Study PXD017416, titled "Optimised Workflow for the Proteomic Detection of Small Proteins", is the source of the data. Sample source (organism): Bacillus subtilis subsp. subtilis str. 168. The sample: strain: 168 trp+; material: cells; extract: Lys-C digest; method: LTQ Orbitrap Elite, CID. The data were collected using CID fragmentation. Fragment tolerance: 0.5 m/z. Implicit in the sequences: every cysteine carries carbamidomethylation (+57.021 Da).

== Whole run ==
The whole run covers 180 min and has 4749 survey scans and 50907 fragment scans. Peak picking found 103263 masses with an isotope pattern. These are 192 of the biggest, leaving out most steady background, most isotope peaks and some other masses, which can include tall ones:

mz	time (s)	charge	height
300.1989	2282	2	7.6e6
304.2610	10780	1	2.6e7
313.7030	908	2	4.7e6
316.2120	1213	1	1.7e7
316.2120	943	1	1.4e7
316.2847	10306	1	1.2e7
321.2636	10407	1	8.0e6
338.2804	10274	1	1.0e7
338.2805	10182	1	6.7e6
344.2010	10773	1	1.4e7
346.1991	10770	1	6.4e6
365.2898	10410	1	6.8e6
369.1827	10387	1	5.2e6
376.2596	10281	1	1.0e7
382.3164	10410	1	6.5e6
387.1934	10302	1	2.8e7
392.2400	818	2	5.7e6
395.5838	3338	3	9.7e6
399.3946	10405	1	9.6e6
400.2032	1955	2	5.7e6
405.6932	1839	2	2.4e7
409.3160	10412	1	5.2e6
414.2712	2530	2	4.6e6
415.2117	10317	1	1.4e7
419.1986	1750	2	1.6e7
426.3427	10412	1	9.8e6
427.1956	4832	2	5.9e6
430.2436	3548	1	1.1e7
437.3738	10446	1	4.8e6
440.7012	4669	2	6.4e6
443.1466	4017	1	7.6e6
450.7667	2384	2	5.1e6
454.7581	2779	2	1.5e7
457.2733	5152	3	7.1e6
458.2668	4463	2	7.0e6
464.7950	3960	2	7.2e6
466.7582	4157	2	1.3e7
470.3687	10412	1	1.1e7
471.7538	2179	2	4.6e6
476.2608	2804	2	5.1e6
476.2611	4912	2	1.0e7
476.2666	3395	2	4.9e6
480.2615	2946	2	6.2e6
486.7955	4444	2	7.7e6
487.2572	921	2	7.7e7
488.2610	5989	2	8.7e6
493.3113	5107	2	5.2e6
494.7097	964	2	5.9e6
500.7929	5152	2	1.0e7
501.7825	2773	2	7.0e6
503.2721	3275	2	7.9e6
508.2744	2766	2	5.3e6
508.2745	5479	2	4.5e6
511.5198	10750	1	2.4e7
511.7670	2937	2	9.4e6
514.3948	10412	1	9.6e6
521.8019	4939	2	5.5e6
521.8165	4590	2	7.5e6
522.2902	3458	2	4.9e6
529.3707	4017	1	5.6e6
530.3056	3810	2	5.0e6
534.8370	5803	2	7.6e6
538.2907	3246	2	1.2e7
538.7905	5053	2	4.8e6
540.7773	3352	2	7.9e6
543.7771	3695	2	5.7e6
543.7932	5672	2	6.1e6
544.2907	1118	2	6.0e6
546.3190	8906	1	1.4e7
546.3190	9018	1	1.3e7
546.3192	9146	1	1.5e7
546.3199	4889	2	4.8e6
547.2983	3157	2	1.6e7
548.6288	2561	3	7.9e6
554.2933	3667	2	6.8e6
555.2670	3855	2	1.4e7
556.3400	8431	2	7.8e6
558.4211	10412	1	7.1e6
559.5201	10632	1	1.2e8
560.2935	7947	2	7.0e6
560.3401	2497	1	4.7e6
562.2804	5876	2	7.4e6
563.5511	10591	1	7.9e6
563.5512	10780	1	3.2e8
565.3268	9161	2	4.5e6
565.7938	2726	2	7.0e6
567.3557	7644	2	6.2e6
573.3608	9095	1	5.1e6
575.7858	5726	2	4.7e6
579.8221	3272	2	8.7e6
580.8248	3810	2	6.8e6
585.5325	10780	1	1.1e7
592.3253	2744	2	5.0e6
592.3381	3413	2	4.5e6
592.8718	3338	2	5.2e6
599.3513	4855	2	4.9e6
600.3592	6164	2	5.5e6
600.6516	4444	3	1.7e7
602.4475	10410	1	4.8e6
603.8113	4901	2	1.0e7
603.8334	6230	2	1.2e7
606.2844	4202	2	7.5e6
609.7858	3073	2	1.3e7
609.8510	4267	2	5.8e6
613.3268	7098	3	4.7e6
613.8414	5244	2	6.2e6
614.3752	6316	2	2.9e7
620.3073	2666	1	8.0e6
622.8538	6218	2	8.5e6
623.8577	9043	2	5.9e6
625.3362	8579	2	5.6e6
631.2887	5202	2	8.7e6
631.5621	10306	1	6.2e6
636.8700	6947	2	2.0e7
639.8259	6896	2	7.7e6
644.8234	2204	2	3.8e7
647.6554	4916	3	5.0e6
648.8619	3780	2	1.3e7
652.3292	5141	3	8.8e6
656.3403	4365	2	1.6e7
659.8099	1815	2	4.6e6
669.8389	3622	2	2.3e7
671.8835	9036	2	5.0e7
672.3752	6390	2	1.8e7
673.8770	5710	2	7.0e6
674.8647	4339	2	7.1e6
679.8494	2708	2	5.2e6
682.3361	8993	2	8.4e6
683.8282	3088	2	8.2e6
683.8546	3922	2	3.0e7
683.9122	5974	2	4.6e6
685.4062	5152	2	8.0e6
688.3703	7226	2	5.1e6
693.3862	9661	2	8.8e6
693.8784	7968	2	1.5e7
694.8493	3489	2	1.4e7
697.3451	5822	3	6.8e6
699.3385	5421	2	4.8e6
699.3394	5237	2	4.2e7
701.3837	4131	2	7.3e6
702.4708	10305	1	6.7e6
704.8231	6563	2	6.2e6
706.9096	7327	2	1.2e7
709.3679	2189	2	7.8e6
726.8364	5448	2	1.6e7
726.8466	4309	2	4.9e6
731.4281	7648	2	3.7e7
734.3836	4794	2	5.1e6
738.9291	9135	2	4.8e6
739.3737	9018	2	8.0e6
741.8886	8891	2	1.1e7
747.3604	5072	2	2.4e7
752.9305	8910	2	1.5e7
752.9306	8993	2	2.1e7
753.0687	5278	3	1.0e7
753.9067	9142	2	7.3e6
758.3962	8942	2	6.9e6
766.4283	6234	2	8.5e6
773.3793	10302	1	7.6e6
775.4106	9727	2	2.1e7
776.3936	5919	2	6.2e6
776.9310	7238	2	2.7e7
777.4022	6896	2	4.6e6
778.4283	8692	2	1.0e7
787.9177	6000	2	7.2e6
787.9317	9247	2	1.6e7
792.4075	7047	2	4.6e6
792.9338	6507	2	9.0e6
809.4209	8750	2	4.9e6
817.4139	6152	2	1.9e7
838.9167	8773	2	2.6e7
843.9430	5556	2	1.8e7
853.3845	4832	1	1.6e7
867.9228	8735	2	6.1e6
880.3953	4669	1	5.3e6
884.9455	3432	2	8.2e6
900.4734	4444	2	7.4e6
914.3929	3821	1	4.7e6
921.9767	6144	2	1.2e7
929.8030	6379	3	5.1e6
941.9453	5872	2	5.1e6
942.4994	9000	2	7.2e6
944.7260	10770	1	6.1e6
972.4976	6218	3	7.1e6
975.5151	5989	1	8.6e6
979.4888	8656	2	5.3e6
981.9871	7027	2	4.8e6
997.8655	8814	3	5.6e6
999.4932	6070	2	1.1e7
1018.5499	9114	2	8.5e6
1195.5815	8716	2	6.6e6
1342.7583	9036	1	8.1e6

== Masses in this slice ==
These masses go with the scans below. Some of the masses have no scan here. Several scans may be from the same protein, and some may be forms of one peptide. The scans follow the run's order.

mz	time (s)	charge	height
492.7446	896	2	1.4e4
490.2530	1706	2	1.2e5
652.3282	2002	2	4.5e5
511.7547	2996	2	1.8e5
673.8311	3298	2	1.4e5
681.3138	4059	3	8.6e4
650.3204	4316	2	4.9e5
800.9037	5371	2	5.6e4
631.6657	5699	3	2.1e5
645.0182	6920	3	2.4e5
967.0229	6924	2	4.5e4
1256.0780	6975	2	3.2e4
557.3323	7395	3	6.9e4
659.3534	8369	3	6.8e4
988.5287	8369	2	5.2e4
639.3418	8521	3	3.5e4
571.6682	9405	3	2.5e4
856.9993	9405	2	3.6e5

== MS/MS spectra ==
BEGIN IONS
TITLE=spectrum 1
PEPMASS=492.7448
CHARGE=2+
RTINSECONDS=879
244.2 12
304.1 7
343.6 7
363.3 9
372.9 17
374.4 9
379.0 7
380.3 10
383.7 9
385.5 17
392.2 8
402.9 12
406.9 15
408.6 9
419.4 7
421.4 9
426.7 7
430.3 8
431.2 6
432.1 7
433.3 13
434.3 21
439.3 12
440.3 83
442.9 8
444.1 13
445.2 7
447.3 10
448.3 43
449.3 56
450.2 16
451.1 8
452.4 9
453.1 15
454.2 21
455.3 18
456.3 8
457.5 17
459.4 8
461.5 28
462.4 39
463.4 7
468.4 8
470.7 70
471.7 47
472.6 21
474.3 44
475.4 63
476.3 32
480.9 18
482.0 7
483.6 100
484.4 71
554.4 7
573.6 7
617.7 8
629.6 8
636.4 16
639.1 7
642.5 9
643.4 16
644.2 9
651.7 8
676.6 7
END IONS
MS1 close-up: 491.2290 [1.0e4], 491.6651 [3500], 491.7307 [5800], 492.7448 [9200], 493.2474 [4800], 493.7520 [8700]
Explained peaks: nothing assigned
Shortlist: unknown

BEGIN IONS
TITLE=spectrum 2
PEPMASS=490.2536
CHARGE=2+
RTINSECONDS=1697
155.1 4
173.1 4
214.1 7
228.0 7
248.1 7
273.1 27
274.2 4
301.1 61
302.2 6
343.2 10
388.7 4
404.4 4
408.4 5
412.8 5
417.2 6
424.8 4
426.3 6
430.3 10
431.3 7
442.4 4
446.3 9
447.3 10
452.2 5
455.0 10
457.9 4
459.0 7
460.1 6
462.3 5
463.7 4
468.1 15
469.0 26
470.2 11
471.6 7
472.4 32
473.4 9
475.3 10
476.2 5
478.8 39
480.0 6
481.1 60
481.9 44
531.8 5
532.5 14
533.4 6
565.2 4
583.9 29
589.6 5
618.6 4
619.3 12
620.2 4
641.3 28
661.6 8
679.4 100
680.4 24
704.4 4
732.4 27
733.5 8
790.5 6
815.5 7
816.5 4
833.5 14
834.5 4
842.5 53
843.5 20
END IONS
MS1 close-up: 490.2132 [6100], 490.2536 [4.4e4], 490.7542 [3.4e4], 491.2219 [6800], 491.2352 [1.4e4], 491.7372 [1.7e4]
Explained peaks:
248.1 y2
273.1 a2
301.1 b2
343.2 y3-H2O
430.3 b3-H2O
475.3 y4
481.1 p-H2O++
532.5 y5
533.4 y5 isotope
619.3 b5
620.2 b5 isotope
679.4 y6
680.4 y6 isotope
704.4 a6
732.4 b6
733.5 b6 isotope
815.5 b7-H2O
833.5 b7
834.5 b7 isotope
842.5 y7
843.5 y7 isotope
Shortlist:
- HYFGNITK (99%)
Source protein: Lipoate-protein ligase LplJ (lplJ, O07608)

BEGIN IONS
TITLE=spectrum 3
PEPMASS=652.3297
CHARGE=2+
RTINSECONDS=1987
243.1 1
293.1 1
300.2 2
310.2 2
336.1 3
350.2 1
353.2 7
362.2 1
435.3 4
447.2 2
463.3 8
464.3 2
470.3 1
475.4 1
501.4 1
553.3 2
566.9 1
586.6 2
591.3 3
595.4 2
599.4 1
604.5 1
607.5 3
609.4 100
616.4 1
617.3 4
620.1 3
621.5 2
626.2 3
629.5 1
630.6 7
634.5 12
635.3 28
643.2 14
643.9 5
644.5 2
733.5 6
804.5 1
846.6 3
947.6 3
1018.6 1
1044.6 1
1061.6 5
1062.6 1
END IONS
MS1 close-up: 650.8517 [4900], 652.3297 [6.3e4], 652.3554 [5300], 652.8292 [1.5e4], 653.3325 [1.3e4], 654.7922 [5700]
Explained peaks:
643.2 p-H2O++
733.5 y6
846.6 y7
947.6 y8
1061.6 y9
1062.6 y9 isotope
Shortlist:
- NQNTIEEINTK (90%)
Source protein: Lipoate-protein ligase LplJ (lplJ, O07608)

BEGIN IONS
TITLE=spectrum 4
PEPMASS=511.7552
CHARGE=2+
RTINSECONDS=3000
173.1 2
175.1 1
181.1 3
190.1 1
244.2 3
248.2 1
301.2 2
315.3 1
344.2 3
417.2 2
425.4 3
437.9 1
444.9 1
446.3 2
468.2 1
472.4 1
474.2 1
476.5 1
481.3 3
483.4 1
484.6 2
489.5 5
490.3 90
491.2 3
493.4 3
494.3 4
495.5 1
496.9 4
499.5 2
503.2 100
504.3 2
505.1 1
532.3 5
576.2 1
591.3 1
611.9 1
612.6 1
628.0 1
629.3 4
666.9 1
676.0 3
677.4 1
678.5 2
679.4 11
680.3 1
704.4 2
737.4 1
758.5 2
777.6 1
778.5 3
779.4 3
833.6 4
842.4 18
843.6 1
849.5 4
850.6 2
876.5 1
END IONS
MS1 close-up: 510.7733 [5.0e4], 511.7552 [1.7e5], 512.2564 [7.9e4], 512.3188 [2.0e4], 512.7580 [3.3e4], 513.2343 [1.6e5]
Relative to scan 2, the neutral mass is about 43.00 Da heavier. The peaks in common include scan 2's y5, y6 and y7. Moved by the same mass: that scan's b2 to 344.2.
Explained peaks:
181.1 b1
344.2 b2
491.2 b3
503.2 p-H2O++
532.3 y5
679.4 y6
680.3 y6 isotope
842.4 y7
843.6 y7 isotope
Shortlist:
- [Carbamyl]-HYFGNITK (90%)
Source protein: Lipoate-protein ligase LplJ (lplJ, O07608)

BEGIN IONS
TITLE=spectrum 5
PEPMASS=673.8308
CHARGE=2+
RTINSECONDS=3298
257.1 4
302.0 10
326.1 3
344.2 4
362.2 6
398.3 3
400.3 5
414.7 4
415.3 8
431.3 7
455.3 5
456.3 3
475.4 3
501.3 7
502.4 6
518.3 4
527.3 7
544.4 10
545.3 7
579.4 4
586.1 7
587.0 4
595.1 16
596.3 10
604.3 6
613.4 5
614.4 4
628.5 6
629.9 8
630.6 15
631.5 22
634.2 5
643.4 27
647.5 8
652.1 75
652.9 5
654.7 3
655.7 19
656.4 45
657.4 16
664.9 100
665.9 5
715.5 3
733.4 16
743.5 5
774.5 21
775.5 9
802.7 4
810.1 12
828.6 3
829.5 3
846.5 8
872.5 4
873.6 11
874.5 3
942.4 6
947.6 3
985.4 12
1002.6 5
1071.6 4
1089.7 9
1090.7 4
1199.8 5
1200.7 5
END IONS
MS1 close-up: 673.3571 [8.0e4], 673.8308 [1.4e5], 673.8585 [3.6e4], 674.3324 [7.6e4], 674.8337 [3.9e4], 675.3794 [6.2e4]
Relative to scan 3, the neutral mass is about 43.00 Da heavier. The peaks in common include that scan's y6, y7 and y8.
Explained peaks:
344.2 y3-H2O
362.2 y3
400.3 b3
475.4 y4
501.3 b4
604.3 y5
664.9 p-H2O++
733.4 y6
743.5 b6
829.5 y7-NH3
846.5 y7
872.5 b7
947.6 y8
985.4 b8
1200.7 b10
Shortlist:
- [Carbamyl]-NQNTIEEINTK (90%)
Source protein: Lipoate-protein ligase LplJ (lplJ, O07608)

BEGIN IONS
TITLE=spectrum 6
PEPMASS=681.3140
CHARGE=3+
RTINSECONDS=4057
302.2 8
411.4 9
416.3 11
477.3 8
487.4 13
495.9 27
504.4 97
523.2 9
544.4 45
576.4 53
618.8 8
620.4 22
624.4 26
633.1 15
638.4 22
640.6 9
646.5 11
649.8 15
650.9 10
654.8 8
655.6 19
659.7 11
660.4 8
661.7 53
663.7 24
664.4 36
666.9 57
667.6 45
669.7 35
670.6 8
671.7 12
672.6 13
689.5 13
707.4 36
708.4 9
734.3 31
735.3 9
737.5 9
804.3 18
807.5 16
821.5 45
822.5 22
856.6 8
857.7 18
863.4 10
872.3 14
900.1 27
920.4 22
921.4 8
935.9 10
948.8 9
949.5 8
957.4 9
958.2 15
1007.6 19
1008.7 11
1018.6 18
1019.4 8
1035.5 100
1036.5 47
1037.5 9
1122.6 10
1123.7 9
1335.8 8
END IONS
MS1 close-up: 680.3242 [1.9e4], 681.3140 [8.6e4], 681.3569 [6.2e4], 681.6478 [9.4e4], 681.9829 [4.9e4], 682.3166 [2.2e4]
Explained peaks:
411.4 y7++
487.4 y4
504.4 y8++
544.4 y5
620.4 b4
624.4 y14+++
654.8 y10++
707.4 y6
708.4 y6 isotope
734.3 b5
735.3 b5 isotope
821.5 y7
822.5 y7 isotope
856.6 b12++
857.7 y13++
900.1 b13++
920.4 b6
921.4 b6 isotope
935.9 y14++
948.8 b14++
1007.6 y8
1008.7 y8 isotope
1035.5 b7
1036.5 b7 isotope
1122.6 y9
1123.7 y9 isotope
1335.8 b9
Shortlist:
- [Carbamyl]-ERYQNWDWNYGRSPK (80%)
Source protein: Lipoate-protein ligase LplJ (lplJ, O07608), if the peptide is right

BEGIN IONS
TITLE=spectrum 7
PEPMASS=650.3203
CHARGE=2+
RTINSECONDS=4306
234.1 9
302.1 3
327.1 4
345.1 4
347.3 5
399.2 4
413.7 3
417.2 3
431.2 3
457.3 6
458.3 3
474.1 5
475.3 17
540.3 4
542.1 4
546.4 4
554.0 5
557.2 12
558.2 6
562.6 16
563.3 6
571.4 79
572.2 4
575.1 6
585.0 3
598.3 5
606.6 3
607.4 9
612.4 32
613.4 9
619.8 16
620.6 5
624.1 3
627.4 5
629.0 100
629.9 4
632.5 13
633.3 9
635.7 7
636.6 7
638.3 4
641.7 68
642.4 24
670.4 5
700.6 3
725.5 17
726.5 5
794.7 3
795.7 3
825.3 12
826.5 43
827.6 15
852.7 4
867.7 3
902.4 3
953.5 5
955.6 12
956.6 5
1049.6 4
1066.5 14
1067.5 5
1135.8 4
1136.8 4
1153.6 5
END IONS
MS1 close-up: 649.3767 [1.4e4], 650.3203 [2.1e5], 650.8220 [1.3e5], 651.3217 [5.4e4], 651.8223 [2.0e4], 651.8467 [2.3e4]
Explained peaks:
234.1 y2
327.1 b2-H2O
345.1 b2
347.3 y3
457.3 y4-H2O
474.1 b3
475.3 y4
557.2 b4-H2O
558.2 b4-H2O isotope
571.4 y9++
575.1 b4
612.4 y5
613.4 y5 isotope
641.7 p-H2O++
725.5 y6
726.5 y6 isotope
825.3 b6
826.5 y7
827.6 y7 isotope
953.5 b7
955.6 y8
956.6 y8 isotope
1066.5 b8
1067.5 b8 isotope
1153.6 b9
Shortlist:
- [Carbamyl]-DWETIHQISK (85%)
Source protein: Lipoate-protein ligase LplJ (lplJ, O07608)

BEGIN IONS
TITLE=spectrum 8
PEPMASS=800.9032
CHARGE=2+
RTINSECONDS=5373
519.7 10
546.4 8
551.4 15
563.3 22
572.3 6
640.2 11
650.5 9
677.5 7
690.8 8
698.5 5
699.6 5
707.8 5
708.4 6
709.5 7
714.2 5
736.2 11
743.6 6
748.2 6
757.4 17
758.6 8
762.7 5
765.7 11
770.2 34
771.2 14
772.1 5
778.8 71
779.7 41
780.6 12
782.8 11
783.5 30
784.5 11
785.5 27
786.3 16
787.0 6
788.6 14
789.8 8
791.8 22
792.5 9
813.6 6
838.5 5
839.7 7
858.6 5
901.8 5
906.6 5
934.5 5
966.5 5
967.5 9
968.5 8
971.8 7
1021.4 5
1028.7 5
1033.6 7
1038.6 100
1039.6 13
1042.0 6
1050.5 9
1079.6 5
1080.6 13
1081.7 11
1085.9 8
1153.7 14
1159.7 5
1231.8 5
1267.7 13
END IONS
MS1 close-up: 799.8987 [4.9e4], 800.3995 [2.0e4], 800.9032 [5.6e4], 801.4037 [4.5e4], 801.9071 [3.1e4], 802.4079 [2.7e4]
Explained peaks:
546.4 b5-NH3
551.4 y4
563.3 b5
650.5 y5
690.8 y11++
788.6 b7
791.8 p-H2O++
813.6 y6
934.5 b8-NH3
1033.6 b9-NH3
1038.6 y8
1039.6 y8 isotope
1050.5 b9
1153.7 y9
1267.7 y10
Shortlist:
- YGLNDPQYVQYLK (99%)
Source protein: Oligopeptide transport system permease protein AppB (appB, P42062)

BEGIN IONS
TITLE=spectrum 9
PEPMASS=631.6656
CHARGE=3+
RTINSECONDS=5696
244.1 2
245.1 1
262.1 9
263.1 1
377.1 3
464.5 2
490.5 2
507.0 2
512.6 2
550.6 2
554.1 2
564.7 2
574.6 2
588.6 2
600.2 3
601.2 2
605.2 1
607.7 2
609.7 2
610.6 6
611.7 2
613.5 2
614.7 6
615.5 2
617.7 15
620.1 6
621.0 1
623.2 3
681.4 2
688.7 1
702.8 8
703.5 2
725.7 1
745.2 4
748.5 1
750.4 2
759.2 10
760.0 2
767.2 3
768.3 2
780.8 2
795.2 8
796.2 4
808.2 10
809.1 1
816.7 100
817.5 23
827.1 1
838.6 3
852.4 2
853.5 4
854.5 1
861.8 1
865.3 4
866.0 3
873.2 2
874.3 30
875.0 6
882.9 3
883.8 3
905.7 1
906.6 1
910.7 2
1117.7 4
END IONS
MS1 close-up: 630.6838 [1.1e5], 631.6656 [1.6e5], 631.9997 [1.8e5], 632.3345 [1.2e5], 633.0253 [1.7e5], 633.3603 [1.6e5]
Explained peaks:
262.1 y2
377.1 y3
617.7 y11-NH3++
702.8 b12++
759.2 b13++
816.7 b14++
853.5 y7
854.5 y7 isotope
874.3 b15++
Shortlist:
- [Carbamyl]-SIRSRVANISEFLDDK (70%)
Source protein: Lipoate-protein ligase LplJ (lplJ, O07608), if the peptide is right

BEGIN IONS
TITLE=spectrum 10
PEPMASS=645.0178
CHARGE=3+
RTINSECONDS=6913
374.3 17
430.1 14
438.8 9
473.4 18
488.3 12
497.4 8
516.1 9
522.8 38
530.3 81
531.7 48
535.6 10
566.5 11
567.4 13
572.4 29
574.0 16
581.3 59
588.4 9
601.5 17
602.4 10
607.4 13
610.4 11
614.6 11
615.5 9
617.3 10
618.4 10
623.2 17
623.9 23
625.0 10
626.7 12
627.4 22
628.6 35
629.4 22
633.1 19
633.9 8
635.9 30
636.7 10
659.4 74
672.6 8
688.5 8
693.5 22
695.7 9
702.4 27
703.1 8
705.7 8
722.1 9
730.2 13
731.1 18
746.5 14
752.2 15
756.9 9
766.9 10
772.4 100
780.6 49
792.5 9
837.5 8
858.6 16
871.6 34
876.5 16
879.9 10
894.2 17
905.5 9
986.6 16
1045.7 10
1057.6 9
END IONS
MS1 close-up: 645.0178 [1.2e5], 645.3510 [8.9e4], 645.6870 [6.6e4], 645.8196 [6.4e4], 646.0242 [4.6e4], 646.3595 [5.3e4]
Explained peaks:
374.3 y3
438.8 b7++
473.4 y4
522.8 b9-H2O++
530.3 y5
531.7 b9++
581.3 b10++
659.4 y6
702.4 b12++
731.1 b13++
756.9 y14++
772.4 y7
780.6 b14++
837.5 b15++
871.6 y8
876.5 b7
894.2 b16++ or y16-H2O++
986.6 y9
1057.6 y10
Shortlist:
- QYERSVIADVLEGVNLK (99%)
Source protein: Lipoate-protein ligase LplJ (lplJ, O07608)

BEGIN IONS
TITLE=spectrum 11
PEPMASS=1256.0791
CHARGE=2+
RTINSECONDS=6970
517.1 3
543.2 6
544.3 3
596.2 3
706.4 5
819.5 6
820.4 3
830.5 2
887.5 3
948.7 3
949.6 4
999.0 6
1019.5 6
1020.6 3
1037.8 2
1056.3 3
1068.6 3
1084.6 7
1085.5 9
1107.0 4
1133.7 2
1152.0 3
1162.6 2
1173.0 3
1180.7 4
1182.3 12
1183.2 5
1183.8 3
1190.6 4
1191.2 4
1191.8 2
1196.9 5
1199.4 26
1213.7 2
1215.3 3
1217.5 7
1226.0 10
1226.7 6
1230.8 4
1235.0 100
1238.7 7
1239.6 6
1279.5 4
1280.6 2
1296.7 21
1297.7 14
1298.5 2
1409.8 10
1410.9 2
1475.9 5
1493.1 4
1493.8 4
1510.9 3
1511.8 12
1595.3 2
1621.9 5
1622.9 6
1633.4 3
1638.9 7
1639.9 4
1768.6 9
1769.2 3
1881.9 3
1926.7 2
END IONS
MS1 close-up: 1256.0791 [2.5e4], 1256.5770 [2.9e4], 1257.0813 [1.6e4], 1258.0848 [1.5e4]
Explained peaks:
543.2 y4
706.4 y5
819.5 y6
820.4 y6 isotope
1019.5 y8
1020.6 y8 isotope
1084.6 b10-H2O
1085.5 b10-NH3
1182.3 y9
1183.2 y9 isotope
1199.4 y20++
1279.5 y10-NH3
1280.6 y10-NH3 isotope
1296.7 y10
1297.7 y10 isotope
1409.8 y11
1410.9 y11 isotope
1493.8 y12-NH3
1510.9 y12
1621.9 y13-NH3
1622.9 y13-NH3 isotope
1638.9 y13
1639.9 y13 isotope
Shortlist:
- [Carbamyl]-AGQTDDLEQTINYAELYHVCK (80%)
Source protein: Dihydroneopterin aldolase (folB, P28823), if the peptide is right

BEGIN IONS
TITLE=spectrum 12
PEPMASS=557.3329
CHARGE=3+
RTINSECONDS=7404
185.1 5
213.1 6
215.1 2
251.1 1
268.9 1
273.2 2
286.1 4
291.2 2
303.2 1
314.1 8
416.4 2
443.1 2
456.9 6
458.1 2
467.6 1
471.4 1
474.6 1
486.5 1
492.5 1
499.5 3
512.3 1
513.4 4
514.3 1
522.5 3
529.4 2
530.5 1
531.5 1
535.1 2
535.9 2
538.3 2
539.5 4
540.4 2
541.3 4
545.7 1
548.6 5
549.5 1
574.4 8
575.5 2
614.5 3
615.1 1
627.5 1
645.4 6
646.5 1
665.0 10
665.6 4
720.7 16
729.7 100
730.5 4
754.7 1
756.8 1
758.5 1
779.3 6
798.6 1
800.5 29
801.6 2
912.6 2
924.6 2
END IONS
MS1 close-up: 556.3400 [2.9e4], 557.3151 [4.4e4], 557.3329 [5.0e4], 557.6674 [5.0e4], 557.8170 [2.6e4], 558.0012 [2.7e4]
Explained peaks:
185.1 a2
213.1 b2
456.9 b8++
499.5 y5-H2O
522.5 y10++
574.4 y6
575.5 y6 isotope
614.5 y12++
645.4 y7
646.5 y7 isotope
665.0 y13++
720.7 y14-H2O++
729.7 y14++
779.3 y15++
Shortlist:
- LVETLAERIAGTVLGK (99%)
Source protein: Dihydroneopterin aldolase (folB, P28823)

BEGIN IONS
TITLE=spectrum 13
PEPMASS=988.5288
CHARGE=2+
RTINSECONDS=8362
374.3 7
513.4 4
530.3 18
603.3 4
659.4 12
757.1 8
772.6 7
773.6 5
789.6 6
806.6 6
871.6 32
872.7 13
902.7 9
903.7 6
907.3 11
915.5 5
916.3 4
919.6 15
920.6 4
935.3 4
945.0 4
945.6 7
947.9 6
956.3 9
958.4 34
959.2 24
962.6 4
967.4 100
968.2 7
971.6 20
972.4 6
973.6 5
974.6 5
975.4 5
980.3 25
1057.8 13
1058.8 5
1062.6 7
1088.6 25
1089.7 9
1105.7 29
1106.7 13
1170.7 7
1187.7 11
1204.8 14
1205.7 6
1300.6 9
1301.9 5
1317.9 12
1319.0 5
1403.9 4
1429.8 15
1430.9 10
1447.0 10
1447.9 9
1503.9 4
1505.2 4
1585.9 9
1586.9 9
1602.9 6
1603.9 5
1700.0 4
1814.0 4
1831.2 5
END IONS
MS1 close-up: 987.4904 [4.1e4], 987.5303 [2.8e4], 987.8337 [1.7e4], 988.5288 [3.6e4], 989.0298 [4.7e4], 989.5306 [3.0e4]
Compared with scan 10, the neutral mass is about 43.01 Da heavier. Recurring here: scan 10's y3, y5, y6, y7, y8, y10 and y14++. Shifted by that mass: scan 10's b7 to 919.6.
Explained peaks:
374.3 y3
513.4 y5-NH3
530.3 y5
603.3 b4-NH3
659.4 y6
757.1 y14++
772.6 y7
789.6 b6-NH3
806.6 b6
871.6 y8
872.7 y8 isotope
902.7 b7-NH3
903.7 b7-NH3 isotope
919.6 b7
920.6 b7 isotope
962.6 a8
1057.8 y10
1058.8 y10 isotope
1088.6 b9-NH3
1089.7 b9-NH3 isotope
1105.7 b9
1106.7 b9 isotope
1170.7 y11
1187.7 b10-NH3
1204.8 b10
1205.7 b10 isotope
1317.9 b11
1319.0 b11 isotope
1429.8 b12-NH3
1430.9 b12-NH3 isotope
1447.0 b12
1447.9 b12 isotope
1503.9 b13
1585.9 b14-NH3
1586.9 b14-NH3 isotope
1602.9 b14
1603.9 b14 isotope
1700.0 b15-NH3
Shortlist:
- [Carbamyl]-QYERSVIADVLEGVNLK (60%)
Source protein: Lipoate-protein ligase LplJ (lplJ, O07608), if the peptide is right

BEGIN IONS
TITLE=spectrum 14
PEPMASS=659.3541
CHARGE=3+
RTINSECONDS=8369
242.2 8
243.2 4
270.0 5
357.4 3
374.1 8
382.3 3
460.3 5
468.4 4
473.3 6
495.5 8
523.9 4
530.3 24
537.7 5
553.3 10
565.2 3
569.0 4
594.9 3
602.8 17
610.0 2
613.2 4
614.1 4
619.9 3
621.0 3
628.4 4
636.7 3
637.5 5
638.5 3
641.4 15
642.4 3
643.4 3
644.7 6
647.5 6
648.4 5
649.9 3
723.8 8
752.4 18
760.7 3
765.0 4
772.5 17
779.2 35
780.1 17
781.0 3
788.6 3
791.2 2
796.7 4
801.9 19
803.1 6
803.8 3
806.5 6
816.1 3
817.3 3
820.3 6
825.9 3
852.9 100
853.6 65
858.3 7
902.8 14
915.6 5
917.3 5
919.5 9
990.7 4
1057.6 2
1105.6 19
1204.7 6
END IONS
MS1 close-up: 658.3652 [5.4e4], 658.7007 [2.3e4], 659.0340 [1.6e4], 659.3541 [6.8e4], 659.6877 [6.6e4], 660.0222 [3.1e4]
Against scan 10, the neutral mass is about 43.01 Da heavier. Shared peaks include that scan's y4, y5, y7 and y10. Moved by the same mass, divided by the ion's charge: scan 10's b7 to 919.5, b7++ to 460.3, b9++ to 553.3, b12++ to 723.8, b13++ to 752.4.
Explained peaks:
242.2 y2-H2O
460.3 b7++
473.3 y4
530.3 y5
553.3 b9++
602.8 b10++ or y16+++
641.4 y6-H2O
723.8 b12++
752.4 b13++
772.5 y7
801.9 b14++
806.5 b6
853.6 y8-H2O
902.8 y16++
915.6 b16++
919.5 b7
1057.6 y10
1105.6 b9
1204.7 b10
Shortlist:
- [Carbamyl]-QYERSVIADVLEGVNLK (85%)
Source protein: Lipoate-protein ligase LplJ (lplJ, O07608)

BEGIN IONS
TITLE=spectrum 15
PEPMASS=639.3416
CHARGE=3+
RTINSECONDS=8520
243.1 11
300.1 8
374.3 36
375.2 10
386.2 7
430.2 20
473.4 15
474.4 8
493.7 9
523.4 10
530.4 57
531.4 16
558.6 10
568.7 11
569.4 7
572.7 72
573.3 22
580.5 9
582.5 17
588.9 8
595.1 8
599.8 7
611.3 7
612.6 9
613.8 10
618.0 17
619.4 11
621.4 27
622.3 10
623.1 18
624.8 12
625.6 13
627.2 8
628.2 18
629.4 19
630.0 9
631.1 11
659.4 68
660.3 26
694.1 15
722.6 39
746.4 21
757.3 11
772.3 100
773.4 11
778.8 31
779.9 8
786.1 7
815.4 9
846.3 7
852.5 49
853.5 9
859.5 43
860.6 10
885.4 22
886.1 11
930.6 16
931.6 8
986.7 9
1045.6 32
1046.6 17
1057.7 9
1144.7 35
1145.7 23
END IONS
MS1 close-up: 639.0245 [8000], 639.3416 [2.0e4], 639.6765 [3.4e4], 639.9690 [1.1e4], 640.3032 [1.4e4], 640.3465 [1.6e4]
Against scan 10, the neutral mass is about 17.03 Da lighter. Shared peaks include scan 10's y3, y4, y5, y6, y9, y10 and y14++. Moved by the same mass, divided by the ion's charge: that scan's b7 to 859.5, b7++ to 430.2, b9++ to 523.4, b10++ to 572.7, b12++ to 694.1.
Explained peaks:
374.3 y3
375.2 y3 isotope
386.2 b3-H2O
430.2 b7++
473.4 y4
523.4 b9++
530.4 y5
531.4 y5 isotope
572.7 b10++
629.4 b5-H2O or b11++
659.4 y6
660.3 y6 isotope
694.1 b12++
722.6 b13++
746.4 b6
757.3 y14++
772.3 b14++
859.5 b7
860.6 b7 isotope
885.4 b16++
930.6 b8
931.6 b8 isotope
986.7 y9
1045.6 b9
1046.6 b9 isotope
1057.7 y10
1144.7 b10
1145.7 b10 isotope
Shortlist:
- [Gln->pyro-Glu]-QYERSVIADVLEGVNLK (99%)
Source protein: Lipoate-protein ligase LplJ (lplJ, O07608)

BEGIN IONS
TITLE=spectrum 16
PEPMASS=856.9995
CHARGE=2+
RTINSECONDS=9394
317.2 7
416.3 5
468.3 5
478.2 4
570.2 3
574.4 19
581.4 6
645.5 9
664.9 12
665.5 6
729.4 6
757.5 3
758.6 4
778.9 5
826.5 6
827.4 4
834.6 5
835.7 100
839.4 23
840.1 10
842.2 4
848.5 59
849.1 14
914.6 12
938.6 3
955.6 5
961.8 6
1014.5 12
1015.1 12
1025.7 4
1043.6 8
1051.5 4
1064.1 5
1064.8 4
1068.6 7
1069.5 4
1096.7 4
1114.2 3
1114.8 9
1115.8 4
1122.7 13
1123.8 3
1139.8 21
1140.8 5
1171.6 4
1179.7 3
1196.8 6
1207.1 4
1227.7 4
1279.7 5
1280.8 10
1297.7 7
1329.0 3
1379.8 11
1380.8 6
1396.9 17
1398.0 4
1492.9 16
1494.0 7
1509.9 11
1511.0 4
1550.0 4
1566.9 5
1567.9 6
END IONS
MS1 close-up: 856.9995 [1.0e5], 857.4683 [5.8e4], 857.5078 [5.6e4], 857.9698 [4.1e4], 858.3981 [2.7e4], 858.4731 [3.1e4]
Against scan 12, the neutral mass is about 43.01 Da heavier. Recurring here: scan 12's y6, y7, y13++, y14++ and y15++.
Explained peaks:
317.2 y3
416.3 y4
468.3 b4-H2O
574.4 y6
581.4 b5-H2O
645.5 y7
664.9 y13++
729.4 y14++
758.6 y8
778.9 y15++
848.5 p-H2O++
914.6 y9
938.6 b8-NH3
955.6 b8
1025.7 y10-H2O
1043.6 y10
1051.5 b9-NH3
1068.6 b9
1069.5 b9 isotope
1096.7 y11-H2O
1114.8 y11
1115.8 y11 isotope
1122.7 b10-NH3
1123.8 b10-NH3 isotope
1139.8 b10
1140.8 b10 isotope
1179.7 b11-NH3
1227.7 y12
1279.7 b12-H2O
1280.8 b12-NH3
1297.7 b12
1379.8 b13-NH3
1380.8 b13-NH3 isotope
1396.9 b13
1398.0 b13 isotope
1492.9 b14-NH3
1494.0 b14-NH3 isotope
1509.9 b14
1511.0 b14 isotope
1550.0 b15-NH3
1566.9 b15
1567.9 b15 isotope
Shortlist:
- [Carbamyl]-LVETLAERIAGTVLGK (90%)
Source protein: Dihydroneopterin aldolase (folB, P28823)

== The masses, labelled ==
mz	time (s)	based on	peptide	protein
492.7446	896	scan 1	unknown	-
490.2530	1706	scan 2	HYFGNITK	lplJ
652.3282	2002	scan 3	NQNTIEEINTK	lplJ
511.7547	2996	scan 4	[Carbamyl]-HYFGNITK	lplJ
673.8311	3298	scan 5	[Carbamyl]-NQNTIEEINTK	lplJ
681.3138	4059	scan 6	[Carbamyl]-ERYQNWDWNYGRSPK (uncertain)	lplJ, if the peptide is right
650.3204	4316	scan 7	[Carbamyl]-DWETIHQISK	lplJ
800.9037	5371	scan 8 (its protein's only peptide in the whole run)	YGLNDPQYVQYLK	appB (rests on one peptide)
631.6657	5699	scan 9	[Carbamyl]-SIRSRVANISEFLDDK (uncertain)	lplJ, if the peptide is right
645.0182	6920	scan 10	QYERSVIADVLEGVNLK	lplJ
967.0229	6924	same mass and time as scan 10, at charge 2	QYERSVIADVLEGVNLK	lplJ
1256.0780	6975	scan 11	[Carbamyl]-AGQTDDLEQTINYAELYHVCK (uncertain)	folB, if the peptide is right
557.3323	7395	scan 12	LVETLAERIAGTVLGK	folB
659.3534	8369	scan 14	[Carbamyl]-QYERSVIADVLEGVNLK	lplJ
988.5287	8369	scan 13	[Carbamyl]-QYERSVIADVLEGVNLK (uncertain)	lplJ, if the peptide is right
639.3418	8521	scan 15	[Gln->pyro-Glu]-QYERSVIADVLEGVNLK	lplJ
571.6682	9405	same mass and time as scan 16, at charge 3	[Carbamyl]-LVETLAERIAGTVLGK	folB
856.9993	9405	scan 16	[Carbamyl]-LVETLAERIAGTVLGK	folB

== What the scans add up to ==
- Scans 2, 3, 4, 5, 7, 10, 14 and 15: 4 peptides of Lipoate-protein ligase LplJ (lplJ, O07608). These scans cover residues 47-57, 224-233 and 299-323 of its 331 residues. Scans 6, 9 and 13 may belong here too.